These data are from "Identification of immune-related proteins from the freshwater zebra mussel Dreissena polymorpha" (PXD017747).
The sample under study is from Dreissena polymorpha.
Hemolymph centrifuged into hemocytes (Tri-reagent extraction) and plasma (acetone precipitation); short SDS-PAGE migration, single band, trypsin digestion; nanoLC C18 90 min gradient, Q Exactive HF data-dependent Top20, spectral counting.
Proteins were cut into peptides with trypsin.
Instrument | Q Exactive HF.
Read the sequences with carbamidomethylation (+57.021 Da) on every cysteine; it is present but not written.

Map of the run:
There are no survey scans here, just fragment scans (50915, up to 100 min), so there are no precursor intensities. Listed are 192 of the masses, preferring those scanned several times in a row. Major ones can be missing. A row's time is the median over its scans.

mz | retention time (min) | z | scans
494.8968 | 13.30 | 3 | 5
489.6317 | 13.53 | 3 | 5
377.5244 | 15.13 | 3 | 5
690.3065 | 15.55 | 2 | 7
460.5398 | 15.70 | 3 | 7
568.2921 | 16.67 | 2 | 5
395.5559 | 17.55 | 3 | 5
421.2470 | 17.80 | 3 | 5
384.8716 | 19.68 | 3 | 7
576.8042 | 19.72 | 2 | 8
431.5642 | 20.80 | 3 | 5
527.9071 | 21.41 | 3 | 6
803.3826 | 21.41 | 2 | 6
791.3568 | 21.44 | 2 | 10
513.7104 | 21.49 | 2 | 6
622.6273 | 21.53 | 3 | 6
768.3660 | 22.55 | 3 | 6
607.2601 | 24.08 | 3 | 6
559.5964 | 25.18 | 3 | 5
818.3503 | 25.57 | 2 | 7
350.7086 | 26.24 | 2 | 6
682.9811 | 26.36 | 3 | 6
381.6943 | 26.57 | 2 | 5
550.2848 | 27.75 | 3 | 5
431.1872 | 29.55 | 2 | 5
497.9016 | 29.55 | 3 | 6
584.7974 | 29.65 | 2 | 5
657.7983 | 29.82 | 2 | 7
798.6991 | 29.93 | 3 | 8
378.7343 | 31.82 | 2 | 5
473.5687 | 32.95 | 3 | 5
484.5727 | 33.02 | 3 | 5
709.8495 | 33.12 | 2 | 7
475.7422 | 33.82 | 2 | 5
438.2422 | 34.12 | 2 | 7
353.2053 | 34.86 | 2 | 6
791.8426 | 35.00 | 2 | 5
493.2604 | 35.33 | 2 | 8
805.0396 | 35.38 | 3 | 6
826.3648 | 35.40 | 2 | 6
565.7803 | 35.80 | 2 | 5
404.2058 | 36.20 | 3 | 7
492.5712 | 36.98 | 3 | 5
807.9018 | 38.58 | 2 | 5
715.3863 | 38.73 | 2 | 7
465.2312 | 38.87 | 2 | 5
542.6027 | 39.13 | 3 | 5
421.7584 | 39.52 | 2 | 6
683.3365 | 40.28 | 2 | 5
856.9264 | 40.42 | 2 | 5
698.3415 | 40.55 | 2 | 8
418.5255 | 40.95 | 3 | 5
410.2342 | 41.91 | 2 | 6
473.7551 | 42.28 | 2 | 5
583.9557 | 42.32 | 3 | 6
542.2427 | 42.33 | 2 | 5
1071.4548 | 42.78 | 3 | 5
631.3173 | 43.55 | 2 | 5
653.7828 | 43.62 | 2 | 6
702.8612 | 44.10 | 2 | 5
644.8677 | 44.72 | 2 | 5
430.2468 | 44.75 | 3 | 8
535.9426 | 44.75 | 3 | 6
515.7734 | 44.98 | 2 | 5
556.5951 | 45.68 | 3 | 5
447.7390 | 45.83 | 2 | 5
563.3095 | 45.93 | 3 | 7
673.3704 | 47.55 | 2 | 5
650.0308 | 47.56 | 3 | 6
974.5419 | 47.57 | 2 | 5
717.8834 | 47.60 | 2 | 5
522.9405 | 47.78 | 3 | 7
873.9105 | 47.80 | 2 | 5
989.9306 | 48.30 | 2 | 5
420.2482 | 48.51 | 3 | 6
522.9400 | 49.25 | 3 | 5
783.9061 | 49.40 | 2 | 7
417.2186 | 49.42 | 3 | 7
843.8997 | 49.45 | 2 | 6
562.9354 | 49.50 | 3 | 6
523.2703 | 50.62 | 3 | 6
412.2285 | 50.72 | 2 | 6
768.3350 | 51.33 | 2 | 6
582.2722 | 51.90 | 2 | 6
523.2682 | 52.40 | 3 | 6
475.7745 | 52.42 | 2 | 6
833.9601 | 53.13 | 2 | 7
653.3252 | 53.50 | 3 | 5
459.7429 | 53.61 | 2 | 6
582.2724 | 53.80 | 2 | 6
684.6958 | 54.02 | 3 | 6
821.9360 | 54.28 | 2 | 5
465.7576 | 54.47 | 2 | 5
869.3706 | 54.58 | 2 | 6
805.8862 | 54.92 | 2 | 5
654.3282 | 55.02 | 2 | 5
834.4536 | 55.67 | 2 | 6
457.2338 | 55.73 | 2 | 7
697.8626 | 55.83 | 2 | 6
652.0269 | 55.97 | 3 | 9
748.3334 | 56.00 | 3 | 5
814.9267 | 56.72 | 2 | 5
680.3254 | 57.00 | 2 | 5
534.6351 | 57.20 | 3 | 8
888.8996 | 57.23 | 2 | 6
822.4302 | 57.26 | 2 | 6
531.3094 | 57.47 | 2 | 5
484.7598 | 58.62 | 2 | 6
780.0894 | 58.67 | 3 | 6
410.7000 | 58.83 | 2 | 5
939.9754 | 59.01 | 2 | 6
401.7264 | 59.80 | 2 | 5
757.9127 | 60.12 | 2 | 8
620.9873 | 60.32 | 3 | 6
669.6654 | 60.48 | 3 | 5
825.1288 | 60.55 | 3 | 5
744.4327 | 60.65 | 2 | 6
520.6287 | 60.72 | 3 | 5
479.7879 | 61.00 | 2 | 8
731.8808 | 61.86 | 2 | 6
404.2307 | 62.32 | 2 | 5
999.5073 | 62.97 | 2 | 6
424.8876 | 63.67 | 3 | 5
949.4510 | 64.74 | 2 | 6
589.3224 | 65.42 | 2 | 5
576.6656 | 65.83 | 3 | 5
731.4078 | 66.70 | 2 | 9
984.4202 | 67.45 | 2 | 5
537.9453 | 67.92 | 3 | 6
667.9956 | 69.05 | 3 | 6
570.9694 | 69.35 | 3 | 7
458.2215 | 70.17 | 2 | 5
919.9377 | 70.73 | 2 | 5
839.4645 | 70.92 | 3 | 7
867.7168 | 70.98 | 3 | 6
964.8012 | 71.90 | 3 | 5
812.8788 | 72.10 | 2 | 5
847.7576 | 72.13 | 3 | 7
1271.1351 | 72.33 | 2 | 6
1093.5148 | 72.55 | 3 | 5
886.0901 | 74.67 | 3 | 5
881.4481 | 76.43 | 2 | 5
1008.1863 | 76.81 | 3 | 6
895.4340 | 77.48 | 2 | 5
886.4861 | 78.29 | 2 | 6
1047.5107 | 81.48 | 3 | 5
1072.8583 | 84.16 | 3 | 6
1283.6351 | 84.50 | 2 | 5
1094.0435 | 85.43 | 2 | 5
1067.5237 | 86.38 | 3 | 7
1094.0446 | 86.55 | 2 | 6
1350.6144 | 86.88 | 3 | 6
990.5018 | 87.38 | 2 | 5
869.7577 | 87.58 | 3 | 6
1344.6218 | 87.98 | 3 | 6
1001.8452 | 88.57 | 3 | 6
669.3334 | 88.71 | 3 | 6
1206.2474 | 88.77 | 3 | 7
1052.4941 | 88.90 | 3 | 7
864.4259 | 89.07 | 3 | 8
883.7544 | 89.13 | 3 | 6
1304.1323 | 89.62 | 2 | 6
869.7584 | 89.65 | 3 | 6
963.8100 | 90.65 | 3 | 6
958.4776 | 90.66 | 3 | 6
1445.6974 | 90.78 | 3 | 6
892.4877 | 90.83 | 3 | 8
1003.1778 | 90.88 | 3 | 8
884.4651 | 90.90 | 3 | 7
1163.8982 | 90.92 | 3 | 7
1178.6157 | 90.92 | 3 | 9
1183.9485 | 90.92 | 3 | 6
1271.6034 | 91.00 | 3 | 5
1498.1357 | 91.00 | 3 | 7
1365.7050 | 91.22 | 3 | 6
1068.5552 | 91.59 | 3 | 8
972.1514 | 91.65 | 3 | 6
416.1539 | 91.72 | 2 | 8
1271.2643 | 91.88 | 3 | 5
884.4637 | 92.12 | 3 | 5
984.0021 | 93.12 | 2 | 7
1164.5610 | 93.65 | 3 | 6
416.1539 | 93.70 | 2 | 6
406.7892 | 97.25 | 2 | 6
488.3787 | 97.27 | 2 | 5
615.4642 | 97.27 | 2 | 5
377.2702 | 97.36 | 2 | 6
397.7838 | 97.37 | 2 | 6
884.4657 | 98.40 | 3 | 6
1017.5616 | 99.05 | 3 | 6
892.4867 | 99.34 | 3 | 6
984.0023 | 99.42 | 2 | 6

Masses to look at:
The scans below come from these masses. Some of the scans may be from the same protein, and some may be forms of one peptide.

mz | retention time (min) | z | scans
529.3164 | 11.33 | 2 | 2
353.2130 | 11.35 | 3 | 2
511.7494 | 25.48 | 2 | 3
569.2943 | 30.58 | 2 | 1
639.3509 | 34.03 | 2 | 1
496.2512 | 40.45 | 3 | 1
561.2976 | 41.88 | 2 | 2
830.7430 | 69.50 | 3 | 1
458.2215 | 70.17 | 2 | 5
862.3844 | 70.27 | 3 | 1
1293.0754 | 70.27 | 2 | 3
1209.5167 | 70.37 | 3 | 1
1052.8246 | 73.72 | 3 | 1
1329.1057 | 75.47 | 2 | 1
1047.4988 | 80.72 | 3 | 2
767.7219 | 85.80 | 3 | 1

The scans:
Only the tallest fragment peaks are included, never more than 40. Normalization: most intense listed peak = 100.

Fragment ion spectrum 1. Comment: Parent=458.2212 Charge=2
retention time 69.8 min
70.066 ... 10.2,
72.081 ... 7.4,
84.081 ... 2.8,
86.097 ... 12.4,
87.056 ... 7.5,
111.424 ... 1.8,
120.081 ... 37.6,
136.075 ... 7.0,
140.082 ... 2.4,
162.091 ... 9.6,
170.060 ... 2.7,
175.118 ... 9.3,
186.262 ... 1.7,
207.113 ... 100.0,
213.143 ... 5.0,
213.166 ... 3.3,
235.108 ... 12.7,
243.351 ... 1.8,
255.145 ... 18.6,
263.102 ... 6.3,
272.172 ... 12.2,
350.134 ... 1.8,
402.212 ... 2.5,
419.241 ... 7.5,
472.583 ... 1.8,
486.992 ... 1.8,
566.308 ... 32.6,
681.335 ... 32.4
Interpreted peaks: 175.12: y1, 272.17: y2, 419.24: y3, 566.31: y4, 681.34: y5, 235.11: b2, 350.13: b3, 255.15: y2-NH3, 402.21: y3-NH3, 207.11: a2, 263.10: int(FD), 70.07: P immonium, 120.08: F immonium
Proposed sequence: SFDFFPR
Estimated probability: 99%
From: Apple domain-containing protein (DPMN_077637, A0A9D3YR08)

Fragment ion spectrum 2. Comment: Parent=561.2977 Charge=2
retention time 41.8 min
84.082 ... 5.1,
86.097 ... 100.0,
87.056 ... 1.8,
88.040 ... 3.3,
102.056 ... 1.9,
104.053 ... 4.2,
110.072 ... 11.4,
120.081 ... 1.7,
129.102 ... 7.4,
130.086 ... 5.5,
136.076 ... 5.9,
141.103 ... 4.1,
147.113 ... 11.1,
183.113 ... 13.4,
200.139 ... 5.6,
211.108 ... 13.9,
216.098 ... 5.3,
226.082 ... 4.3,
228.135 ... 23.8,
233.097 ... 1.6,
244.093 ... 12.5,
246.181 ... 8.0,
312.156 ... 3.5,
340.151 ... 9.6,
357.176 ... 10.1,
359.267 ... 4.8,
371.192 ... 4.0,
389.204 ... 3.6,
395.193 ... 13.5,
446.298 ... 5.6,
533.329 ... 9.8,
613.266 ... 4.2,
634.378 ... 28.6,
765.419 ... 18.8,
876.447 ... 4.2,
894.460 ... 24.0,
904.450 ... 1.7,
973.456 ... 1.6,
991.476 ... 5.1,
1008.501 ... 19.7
Interpreted peaks: 147.11: y1, 246.18: y2, 359.27: y3, 446.30: y4, 533.33: y5, 634.38: y6, 765.42: y7, 894.46: y8, 1008.50: y9, 228.14: b2, 357.18: b3, 129.10: y1-H2O, 130.09: y1-NH3, 876.45: y8-H2O, 991.48: y9-NH3, 211.11: b2-NH3, 340.15: b3-NH3, 200.14: a2, 216.10: int(NE-CO), 226.08: int(NE-H2O), 233.10: int(MT), 244.09: int(NE), 389.20: int(TSSL), 84.08: K-NH3 immonium, 86.10: L/I immonium, 87.06: N immonium, 102.06: E immonium, 104.05: M immonium
Proposed sequence: INEMTSSLVK
Estimated probability: 99%
From: Apple domain-containing protein (DPMN_077637, A0A9D3YR08)

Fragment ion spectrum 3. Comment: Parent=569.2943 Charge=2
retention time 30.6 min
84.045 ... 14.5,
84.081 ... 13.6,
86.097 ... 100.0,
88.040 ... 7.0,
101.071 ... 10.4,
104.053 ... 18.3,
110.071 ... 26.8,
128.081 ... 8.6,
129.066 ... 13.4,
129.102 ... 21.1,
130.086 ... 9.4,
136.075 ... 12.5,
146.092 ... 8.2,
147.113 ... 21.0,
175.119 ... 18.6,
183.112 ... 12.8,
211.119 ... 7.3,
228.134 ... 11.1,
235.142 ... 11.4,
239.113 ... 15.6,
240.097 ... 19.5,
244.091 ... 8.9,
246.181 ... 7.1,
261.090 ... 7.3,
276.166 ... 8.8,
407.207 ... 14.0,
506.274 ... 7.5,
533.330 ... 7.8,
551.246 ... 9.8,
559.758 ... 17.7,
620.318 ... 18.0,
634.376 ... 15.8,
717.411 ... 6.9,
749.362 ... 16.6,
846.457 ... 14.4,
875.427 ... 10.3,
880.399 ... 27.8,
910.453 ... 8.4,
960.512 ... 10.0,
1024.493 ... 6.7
Relative to scan 2, this peptide measures about 15.99 Da heavier. Recurring here: that scan's b2, y1, y2, y5 and y6. Moved by the same mass: that scan's y8 to 910.45, y9 to 1024.49.
Interpreted peaks: 147.11: y1, 246.18: y2, 533.33: y5, 634.38: y6, 910.45: y8, 1024.49: y9, 228.13: b2, 129.10: y1-H2O, 130.09: y1-NH3, 717.41: y7-CH4SO, 846.46: y8-CH4SO, 84.05: E-H2O immonium, 84.08: K-NH3 immonium, 86.10: L/I immonium, 104.05: M immonium
Proposed sequence: INEM(+15.99)TSSLVK
Estimated probability: 99%
From: Apple domain-containing protein (DPMN_077637, A0A9D3YR08)

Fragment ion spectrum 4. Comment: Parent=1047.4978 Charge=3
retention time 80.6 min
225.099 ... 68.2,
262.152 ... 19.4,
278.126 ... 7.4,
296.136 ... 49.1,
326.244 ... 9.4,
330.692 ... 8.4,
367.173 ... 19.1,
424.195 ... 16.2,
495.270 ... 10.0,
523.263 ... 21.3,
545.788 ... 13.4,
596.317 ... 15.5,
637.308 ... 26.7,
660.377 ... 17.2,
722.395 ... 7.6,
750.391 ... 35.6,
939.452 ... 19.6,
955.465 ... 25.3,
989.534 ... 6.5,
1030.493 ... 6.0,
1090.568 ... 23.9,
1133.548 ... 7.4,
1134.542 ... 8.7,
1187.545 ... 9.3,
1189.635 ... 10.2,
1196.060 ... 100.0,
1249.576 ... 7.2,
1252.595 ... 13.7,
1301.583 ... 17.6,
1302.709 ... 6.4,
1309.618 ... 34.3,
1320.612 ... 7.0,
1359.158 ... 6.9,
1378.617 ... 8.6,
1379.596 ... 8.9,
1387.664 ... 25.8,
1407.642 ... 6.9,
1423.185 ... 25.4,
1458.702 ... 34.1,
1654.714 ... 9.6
Interpreted peaks: 262.15: y2, 660.38: y5, 330.69: y5²⁺, 1090.57: y9, 545.79: y9²⁺, 939.45: y16²⁺, 1196.06: y21²⁺, 1252.60: y22²⁺, 1309.62: y23²⁺, 1359.16: y24²⁺, 1387.66: y25²⁺, 1423.19: y26²⁺, 1458.70: y27²⁺, 225.10: b2, 296.14: b3, 367.17: b4, 424.20: b5, 523.26: b6, 637.31: b7, 750.39: b8, 1187.55: y21-NH3²⁺, 278.13: b3-H2O, 1030.49: b11-NH3, 495.27: a6, 722.40: a8
Proposed sequence: SHAAGVNIPAETDETEAEIDAMIDRLESR
Estimated probability: 90%
From: Apple domain-containing protein (DPMN_077637, A0A9D3YR08)

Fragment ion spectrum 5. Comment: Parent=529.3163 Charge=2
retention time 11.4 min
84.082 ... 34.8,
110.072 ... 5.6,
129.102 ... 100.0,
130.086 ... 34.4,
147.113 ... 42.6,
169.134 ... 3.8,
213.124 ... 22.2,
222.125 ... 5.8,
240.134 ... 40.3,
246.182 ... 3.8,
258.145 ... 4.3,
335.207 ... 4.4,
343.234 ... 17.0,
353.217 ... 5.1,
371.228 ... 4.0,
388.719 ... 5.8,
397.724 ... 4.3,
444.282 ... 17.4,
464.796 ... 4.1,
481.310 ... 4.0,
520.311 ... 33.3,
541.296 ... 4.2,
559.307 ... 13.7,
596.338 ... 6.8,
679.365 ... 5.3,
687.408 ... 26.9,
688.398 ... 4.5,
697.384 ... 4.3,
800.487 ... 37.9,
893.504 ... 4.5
Interpreted peaks: 147.11: y1, 246.18: y2, 343.23: y3, 444.28: y4, 559.31: y5, 687.41: y6, 800.49: y7, 464.80: y8²⁺, 258.15: b2, 371.23: b3, 129.10: y1-H2O, 130.09: y1-NH3, 541.30: y5-H2O, 240.13: b2-H2O, 353.22: b3-H2O, 481.31: b4-H2O, 596.34: b5-H2O, 697.38: b6-H2O, 397.72: b7-H2O²⁺, 893.50: b8-H2O, 520.31: parent-H2O²⁺, 84.08: K-NH3 immonium
Proposed sequence: EKLKDTPVK
Estimated probability: 99%
From: Apple domain-containing protein (DPMN_077637, A0A9D3YR08)

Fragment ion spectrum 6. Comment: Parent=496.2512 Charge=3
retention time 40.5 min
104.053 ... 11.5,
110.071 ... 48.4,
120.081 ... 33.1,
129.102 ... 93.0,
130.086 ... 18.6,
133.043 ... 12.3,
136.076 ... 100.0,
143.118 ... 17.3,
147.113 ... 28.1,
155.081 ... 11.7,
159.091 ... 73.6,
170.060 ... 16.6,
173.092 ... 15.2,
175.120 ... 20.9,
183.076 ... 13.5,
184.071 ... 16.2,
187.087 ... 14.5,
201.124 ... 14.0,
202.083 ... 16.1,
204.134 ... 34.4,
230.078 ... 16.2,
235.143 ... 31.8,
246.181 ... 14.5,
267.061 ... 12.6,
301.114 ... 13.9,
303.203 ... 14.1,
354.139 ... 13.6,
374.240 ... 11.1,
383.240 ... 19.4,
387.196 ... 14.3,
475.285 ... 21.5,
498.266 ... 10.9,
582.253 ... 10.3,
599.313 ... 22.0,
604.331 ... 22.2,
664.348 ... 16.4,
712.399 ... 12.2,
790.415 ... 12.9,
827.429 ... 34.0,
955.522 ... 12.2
Interpreted peaks: 147.11: y1, 246.18: y2, 383.24: y3, 498.27: y4, 599.31: y5, 712.40: y6, 827.43: y7, 955.52: y8, 230.08: b2, 301.11: b3, 129.10: y1-H2O, 130.09: y1-NH3, 202.08: a2, 354.14: int(TDH), 104.05: M immonium, 110.07: H immonium
Proposed sequence: NDAVMKDITDHVK isolated at M+1
Estimated probability: 99%
From: Apple domain-containing protein (DPMN_077637, A0A9D3YR08)

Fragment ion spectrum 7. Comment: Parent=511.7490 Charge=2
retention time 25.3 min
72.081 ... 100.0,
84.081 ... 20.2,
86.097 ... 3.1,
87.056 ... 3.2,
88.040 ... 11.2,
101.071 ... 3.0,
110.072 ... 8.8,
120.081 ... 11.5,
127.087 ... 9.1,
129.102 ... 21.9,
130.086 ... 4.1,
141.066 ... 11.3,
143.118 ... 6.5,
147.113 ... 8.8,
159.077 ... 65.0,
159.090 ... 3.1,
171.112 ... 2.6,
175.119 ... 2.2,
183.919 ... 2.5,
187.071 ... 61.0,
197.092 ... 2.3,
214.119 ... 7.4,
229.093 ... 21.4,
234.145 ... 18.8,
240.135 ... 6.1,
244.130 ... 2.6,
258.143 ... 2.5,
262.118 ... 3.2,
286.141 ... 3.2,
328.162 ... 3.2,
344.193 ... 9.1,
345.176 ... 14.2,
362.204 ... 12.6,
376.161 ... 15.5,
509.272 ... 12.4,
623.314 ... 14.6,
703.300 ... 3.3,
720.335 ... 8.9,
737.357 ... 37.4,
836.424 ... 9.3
Interpreted peaks: 147.11: y1, 234.15: y2, 362.20: y3, 509.27: y4, 623.31: y5, 737.36: y6, 836.42: y7, 187.07: b2, 286.14: b3, 129.10: y1-H2O, 130.09: y1-NH3, 344.19: y3-H2O, 345.18: y3-NH3, 720.34: y6-NH3, 88.04: a1, 159.08: a2, 258.14: a3, 143.12: int(AV-CO), 171.11: int(AV), 214.12: int(VN), 229.09: int(NN), 262.12: int(NF), 328.16: int(VNN), 376.16: int(NNF), 72.08: V immonium, 84.08: K-NH3 immonium, 87.06: N immonium, 101.07: Q immonium, 120.08: F immonium
Proposed sequence: DAVNNFQSK
Estimated probability: 99%
From: Apple domain-containing protein (DPMN_077637, A0A9D3YR08)

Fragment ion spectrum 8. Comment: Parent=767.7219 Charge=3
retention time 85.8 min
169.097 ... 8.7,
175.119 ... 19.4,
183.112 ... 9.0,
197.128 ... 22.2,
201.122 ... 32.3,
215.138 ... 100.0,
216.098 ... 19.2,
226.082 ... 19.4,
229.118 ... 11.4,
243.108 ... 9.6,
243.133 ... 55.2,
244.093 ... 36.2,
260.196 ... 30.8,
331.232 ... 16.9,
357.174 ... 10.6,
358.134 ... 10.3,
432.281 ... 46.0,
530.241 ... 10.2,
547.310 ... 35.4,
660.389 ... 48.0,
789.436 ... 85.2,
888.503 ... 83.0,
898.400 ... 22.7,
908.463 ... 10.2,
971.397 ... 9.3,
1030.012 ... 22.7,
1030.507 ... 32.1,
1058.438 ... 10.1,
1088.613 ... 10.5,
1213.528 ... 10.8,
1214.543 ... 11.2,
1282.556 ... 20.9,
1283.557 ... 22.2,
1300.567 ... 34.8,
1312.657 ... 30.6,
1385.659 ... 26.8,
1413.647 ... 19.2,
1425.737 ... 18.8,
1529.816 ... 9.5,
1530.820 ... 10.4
Interpreted peaks: 260.20: y2, 331.23: y3, 432.28: y4, 547.31: y5, 660.39: y6, 789.44: y7, 888.50: y8, 1088.61: y10, 1312.66: y12, 1425.74: y13, 908.46: y16²⁺, 1030.01: y18²⁺, 243.13: b2, 357.17: b3, 1213.53: b10, 1300.57: b11, 1413.65: b12, 1282.56: b11-H2O, 1283.56: b11-NH3, 215.14: a2, 1385.66: a12, 183.11: int(IS-H2O), 201.12: int(IS), 216.10: int(EN-CO), 226.08: int(EN-H2O), 229.12: int(VE), 244.09: int(EN), 358.13: int(NEN), 1030.51: y18²⁺ isotope
Proposed sequence: LENENYLISDSLVELDTALK with a sodium ion in place of a proton (+21.982 Da) (unlocalised)
Estimated probability: 90%
From: Apple domain-containing protein (DPMN_077637, A0A9D3YR08)

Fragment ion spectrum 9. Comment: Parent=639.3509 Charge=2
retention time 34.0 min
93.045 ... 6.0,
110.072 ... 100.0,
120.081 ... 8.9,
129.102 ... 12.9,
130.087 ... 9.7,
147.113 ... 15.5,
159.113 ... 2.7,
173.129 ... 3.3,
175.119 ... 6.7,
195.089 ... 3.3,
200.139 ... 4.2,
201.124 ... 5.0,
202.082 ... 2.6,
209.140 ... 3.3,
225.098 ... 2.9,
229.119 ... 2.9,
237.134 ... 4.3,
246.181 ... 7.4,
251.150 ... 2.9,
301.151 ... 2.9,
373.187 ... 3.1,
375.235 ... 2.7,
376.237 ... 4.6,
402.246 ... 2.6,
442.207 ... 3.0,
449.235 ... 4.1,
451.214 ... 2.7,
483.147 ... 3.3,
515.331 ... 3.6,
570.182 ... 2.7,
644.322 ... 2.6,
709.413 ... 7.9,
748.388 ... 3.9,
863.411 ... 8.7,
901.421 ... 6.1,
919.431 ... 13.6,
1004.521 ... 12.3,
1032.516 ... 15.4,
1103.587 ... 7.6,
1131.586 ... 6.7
Interpreted peaks: 147.11: y1, 246.18: y2, 644.32: b5, 373.19: b6²⁺, 919.43: b8, 1032.52: b9, 1131.59: b10, 129.10: y1-H2O, 130.09: y1-NH3, 748.39: y7-NH3, 1103.59: y10-H2O, 901.42: b8-H2O, 451.21: b8-H2O²⁺, 1004.52: a9
Proposed sequence: RINEMTSSLVK
Estimated probability: 99%
From: Apple domain-containing protein (DPMN_077637, A0A9D3YR08)

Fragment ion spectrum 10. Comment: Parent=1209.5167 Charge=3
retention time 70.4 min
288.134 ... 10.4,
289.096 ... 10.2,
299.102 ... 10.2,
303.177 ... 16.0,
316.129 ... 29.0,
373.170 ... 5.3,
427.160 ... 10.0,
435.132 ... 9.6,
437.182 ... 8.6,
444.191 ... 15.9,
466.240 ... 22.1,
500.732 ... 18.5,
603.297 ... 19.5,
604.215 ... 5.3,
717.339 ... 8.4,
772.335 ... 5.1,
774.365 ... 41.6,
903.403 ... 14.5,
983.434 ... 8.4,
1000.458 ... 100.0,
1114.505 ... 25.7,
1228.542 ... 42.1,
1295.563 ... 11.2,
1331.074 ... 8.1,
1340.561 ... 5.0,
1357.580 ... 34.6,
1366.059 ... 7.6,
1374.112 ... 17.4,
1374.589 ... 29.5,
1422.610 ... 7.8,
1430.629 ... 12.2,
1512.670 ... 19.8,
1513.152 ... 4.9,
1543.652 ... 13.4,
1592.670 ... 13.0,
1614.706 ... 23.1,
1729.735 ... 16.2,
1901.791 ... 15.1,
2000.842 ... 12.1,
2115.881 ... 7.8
Interpreted peaks: 303.18: y2, 466.24: y3, 603.30: y4, 717.34: y5, 774.37: y6, 903.40: y7, 1000.46: y8, 500.73: y8²⁺, 1114.51: y9, 1228.54: y10, 1357.58: y11, 1543.65: y12, 772.34: y12²⁺, 1614.71: y13, 1729.74: y14, 1901.79: y16, 2000.84: y17, 2115.88: y18, 1430.63: y25²⁺, 316.13: b2, 444.19: b3, 604.22: b4, 983.43: y8-NH3, 1340.56: y11-NH3, 427.16: b3-NH3, 288.13: a2, 289.10: int(QC), 373.17: int(SADV), 437.18: int(CYL)
Proposed sequence: WEQCYLSADVMKDVGDDAWENNPEGNHYQR
Estimated probability: 99%
From: Apple domain-containing protein (DPMN_077637, A0A9D3YR08)

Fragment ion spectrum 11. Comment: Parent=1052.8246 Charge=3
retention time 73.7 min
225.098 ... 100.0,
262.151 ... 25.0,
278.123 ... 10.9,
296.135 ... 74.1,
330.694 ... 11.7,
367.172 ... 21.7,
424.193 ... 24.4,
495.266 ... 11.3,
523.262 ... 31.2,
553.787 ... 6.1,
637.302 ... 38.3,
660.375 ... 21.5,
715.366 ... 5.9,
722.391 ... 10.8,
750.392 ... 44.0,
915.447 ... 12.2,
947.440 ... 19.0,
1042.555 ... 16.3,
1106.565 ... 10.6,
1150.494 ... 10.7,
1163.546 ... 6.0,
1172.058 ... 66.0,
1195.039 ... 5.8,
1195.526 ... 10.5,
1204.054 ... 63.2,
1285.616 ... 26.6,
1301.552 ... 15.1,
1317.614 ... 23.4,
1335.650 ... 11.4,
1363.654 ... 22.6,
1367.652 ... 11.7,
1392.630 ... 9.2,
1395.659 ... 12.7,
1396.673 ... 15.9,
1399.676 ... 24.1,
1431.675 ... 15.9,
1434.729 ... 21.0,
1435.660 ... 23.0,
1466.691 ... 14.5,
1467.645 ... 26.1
Compared with scan 4, the neutral mass is about 15.98 Da heavier. Shared peaks include that scan's b4, b5, b6, b7, b8, y2, y5 and y5²⁺. Moved by the same mass, divided by the ion's charge: scan 4's y9 to 1106.57, y9²⁺ to 553.79, y16²⁺ to 947.44, y21²⁺ to 1204.05, y23²⁺ to 1317.61.
Interpreted peaks: 262.15: y2, 660.38: y5, 330.69: y5²⁺, 1106.57: y9, 553.79: y9²⁺, 947.44: y16²⁺, 1204.05: y21²⁺, 1317.61: y23²⁺, 1395.66: y25²⁺, 1466.69: y27²⁺, 225.10: b2, 296.14: b3, 367.17: b4, 424.19: b5, 523.26: b6, 637.30: b7, 750.39: b8, 1392.63: b14, 915.45: y16-CH4SO²⁺, 1172.06: y21-CH4SO²⁺, 1195.04: y21-H2O²⁺, 1195.53: y21-NH3²⁺, 1285.62: y23-CH4SO²⁺, 1363.65: y25-CH4SO²⁺, 278.12: b3-H2O, 495.27: a6, 722.39: a8
Proposed sequence: SHAAGVNIPAETDETEAEIDAM(+15.99)IDRLESR
Estimated probability: 90%
From: Apple domain-containing protein (DPMN_077637, A0A9D3YR08)

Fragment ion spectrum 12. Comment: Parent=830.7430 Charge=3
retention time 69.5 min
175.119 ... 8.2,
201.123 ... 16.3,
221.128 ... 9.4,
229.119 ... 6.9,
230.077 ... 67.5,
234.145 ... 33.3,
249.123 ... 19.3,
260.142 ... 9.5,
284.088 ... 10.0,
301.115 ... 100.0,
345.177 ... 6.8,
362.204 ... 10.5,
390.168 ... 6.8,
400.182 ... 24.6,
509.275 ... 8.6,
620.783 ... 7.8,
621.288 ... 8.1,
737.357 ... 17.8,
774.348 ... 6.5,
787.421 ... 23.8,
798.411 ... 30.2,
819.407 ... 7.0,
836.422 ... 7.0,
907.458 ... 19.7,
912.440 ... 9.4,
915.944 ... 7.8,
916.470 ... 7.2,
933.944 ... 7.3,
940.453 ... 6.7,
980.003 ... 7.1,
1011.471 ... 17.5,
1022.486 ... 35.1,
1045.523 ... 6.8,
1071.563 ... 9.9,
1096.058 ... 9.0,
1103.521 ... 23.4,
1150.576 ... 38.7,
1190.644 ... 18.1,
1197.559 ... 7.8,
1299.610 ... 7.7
Interpreted peaks: 234.15: y2, 362.20: y3, 509.28: y4, 737.36: y6, 836.42: y7, 907.46: y8, 1022.49: y9, 1150.58: y10, 915.94: y16²⁺, 980.00: y17²⁺, 1045.52: y18²⁺, 230.08: b2, 301.12: b3, 400.18: b4, 774.35: b7, 1103.52: b10, 620.78: b11²⁺, 933.94: b17²⁺, 345.18: y3-NH3, 819.41: y7-NH3, 284.09: b3-NH3, 201.12: int(DI-CO), 229.12: int(DI), 260.14: int(MK), 621.29: b11²⁺ isotope
Proposed sequence: NDAVMKDITDHVKDAVNNFQSK isolated at M+1
Estimated probability: 99%
From: Apple domain-containing protein (DPMN_077637, A0A9D3YR08)

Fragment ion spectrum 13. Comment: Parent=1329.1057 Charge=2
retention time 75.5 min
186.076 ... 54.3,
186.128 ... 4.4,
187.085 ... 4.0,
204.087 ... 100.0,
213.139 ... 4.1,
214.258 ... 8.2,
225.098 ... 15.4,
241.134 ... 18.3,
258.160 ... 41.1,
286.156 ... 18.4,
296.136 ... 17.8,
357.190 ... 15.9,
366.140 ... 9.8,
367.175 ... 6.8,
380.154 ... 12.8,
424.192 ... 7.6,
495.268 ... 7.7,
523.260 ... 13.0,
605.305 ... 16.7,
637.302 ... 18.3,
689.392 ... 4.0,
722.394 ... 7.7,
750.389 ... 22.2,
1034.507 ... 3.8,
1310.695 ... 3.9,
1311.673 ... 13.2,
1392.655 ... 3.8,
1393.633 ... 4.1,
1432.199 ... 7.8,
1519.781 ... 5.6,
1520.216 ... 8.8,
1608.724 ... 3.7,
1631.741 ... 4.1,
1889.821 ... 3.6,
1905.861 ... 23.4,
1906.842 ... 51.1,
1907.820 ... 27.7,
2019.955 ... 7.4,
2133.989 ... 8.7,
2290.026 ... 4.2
Interpreted peaks: 605.31: y5, 1608.72: y14, 1905.86: y17, 225.10: b2, 296.14: b3, 367.18: b4, 424.19: b5, 523.26: b6, 637.30: b7, 750.39: b8, 1392.66: b14, 495.27: a6, 722.39: a8
Proposed sequence: SHAAGVNIPAETDETEAEIDAMIDR isolated at M+2
Estimated probability: 90%
From: Apple domain-containing protein (DPMN_077637, A0A9D3YR08)

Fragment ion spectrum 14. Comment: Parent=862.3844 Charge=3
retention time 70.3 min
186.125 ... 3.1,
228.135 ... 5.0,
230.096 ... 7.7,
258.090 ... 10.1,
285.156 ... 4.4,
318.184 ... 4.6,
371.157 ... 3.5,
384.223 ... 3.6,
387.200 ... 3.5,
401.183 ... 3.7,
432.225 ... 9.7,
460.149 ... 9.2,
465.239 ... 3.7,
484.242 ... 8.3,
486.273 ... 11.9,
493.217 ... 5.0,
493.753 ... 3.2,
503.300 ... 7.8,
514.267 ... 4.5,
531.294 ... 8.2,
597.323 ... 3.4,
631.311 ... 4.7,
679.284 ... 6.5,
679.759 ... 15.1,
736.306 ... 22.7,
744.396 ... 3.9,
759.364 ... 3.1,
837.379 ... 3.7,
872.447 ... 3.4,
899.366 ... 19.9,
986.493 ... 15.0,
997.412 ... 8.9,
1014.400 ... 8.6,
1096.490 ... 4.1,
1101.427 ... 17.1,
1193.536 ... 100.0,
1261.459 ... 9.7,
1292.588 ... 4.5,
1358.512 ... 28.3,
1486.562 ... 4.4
Interpreted peaks: 493.22: y4, 679.28: y6, 736.31: y7, 899.37: y8, 1014.40: y9, 1101.43: y10, 1261.46: y11, 1358.51: y12, 679.76: y12²⁺, 1486.56: y14, 484.24: b5, 597.32: b6, 744.40: b7, 872.45: b8, 986.49: b10, 228.14: int(GGI), 230.10: int(PC-CO), 258.09: int(PC), 285.16: int(GGIG), 371.16: int(PDSA), 460.15: int(PCSD), 631.31: int(PDSALF)
Proposed sequence: IPDSALFQGGIGAPCSDYGGECSAR
Estimated probability: 99%
From: Apple domain-containing protein (DPMN_077637, A0A9D3YR08)
Probably co-isolated: FGLNVPVCTSSGSWGR, charge 2, m/z 862.42; its peaks: 318.18: b3, 432.23: b4, 531.29: b5, 997.41: y9, 1096.49: y10, 1193.54: y11

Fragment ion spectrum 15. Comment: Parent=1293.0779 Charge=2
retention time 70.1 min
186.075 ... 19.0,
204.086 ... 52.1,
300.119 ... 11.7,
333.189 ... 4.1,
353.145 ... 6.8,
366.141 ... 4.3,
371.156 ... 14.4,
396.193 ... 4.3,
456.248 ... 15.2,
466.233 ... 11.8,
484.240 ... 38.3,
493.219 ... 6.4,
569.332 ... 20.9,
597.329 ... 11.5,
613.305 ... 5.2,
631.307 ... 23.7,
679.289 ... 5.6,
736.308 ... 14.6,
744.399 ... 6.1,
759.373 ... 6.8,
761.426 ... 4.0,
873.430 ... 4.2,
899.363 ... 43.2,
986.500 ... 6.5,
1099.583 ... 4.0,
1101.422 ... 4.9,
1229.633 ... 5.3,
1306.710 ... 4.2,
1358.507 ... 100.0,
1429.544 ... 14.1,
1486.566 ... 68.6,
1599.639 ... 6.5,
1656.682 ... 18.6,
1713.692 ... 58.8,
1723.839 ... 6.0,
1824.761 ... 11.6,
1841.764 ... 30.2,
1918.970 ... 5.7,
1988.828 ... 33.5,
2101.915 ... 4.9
The same neutral mass as scan 14, in a different charge state and at about the same time. Recurring here: scan 14's b10, y4, y6, y7, y8, y10, y12 and y14.
Interpreted peaks: 333.19: y3, 493.22: y4, 679.29: y6, 736.31: y7, 899.36: y8, 1101.42: y10, 1358.51: y12, 1429.54: y13, 1486.57: y14, 1599.64: y15, 1656.68: y16, 1713.69: y17, 1841.76: y18, 1988.83: y19, 2101.92: y20, 484.24: b5, 597.33: b6, 744.40: b7, 986.50: b10, 1099.58: b11, 1824.76: y18-NH3, 466.23: b5-H2O, 456.25: a5, 569.33: a6, 300.12: int(PDS), 371.16: int(PDSA), 631.31: int(PDSALF)
Proposed sequence: IPDSALFQGGIGAPCSDYGGECSAR
Estimated probability: 99%
From: Apple domain-containing protein (DPMN_077637, A0A9D3YR08)

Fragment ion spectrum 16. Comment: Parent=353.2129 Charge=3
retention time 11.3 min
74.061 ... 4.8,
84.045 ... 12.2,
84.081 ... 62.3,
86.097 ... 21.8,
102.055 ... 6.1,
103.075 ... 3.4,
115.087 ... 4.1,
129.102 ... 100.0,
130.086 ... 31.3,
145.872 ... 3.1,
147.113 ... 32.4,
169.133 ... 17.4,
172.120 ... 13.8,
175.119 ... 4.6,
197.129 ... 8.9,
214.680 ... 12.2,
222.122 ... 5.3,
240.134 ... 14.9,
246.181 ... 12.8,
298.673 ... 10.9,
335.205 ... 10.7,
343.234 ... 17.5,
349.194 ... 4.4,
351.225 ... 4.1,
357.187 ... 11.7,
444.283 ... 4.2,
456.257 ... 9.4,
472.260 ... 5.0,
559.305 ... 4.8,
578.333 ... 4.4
The same neutral mass as scan 5, at another charge and at about the same time. Recurring here: scan 5's y1, y2, y3, y4 and y5.
Interpreted peaks: 147.11: y1, 74.06: y1²⁺, 246.18: y2, 343.23: y3, 172.12: y3²⁺, 444.28: y4, 559.31: y5, 456.26: b8²⁺, 129.10: y1-H2O, 130.09: y1-NH3, 335.21: y6-H2O²⁺, 240.13: b2-H2O, 298.67: b5-H2O²⁺, 349.19: b6-H2O²⁺, 102.06: a1, 169.13: int(PV-CO), 197.13: int(PV), 84.05: E-H2O immonium, 84.08: K-NH3 immonium, 86.10: L/I immonium
Proposed sequence: EKLKDTPVK
Estimated probability: 99%
From: Apple domain-containing protein (DPMN_077637, A0A9D3YR08)

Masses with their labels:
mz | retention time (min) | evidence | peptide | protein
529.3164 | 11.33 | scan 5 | EKLKDTPVK | Apple domain-containing protein (A0A9D3YR08)
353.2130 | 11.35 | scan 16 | EKLKDTPVK | Apple domain-containing protein (A0A9D3YR08)
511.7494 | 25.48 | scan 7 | DAVNNFQSK | Apple domain-containing protein (A0A9D3YR08)
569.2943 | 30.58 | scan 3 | INEM(+15.99)TSSLVK | Apple domain-containing protein (A0A9D3YR08)
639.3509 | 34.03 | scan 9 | RINEMTSSLVK | Apple domain-containing protein (A0A9D3YR08)
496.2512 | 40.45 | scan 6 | NDAVMKDITDHVK isolated at M+1 | Apple domain-containing protein (A0A9D3YR08)
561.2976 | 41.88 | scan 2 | INEMTSSLVK | Apple domain-containing protein (A0A9D3YR08)
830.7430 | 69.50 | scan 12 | NDAVMKDITDHVKDAVNNFQSK isolated at M+1 | Apple domain-containing protein (A0A9D3YR08)
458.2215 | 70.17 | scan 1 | SFDFFPR | Apple domain-containing protein (A0A9D3YR08)
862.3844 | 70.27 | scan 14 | IPDSALFQGGIGAPCSDYGGECSAR | Apple domain-containing protein (A0A9D3YR08)
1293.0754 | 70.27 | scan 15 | IPDSALFQGGIGAPCSDYGGECSAR | Apple domain-containing protein (A0A9D3YR08)
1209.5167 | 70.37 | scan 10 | WEQCYLSADVMKDVGDDAWENNPEGNHYQR | Apple domain-containing protein (A0A9D3YR08)
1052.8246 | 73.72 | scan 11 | SHAAGVNIPAETDETEAEIDAM(+15.99)IDRLESR | Apple domain-containing protein (A0A9D3YR08)
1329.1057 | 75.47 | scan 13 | SHAAGVNIPAETDETEAEIDAMIDR isolated at M+2 | Apple domain-containing protein (A0A9D3YR08)
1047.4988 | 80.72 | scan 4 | SHAAGVNIPAETDETEAEIDAMIDRLESR | Apple domain-containing protein (A0A9D3YR08)
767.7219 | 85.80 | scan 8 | LENENYLISDSLVELDTALK with a sodium ion in place of a proton (+21.982 Da); the site is not settled | Apple domain-containing protein (A0A9D3YR08)

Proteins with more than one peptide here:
- Scans 1, 2, 3, 4, 5, 6, 7, 8, 9, 10, 11, 12, 13, 14, 15 and 16: 12 peptides of Apple domain-containing protein (DPMN_077637, A0A9D3YR08). These scans cover residues 28-87, 98-106, 123-144, 158-182 and 255-291 of its 294 residues.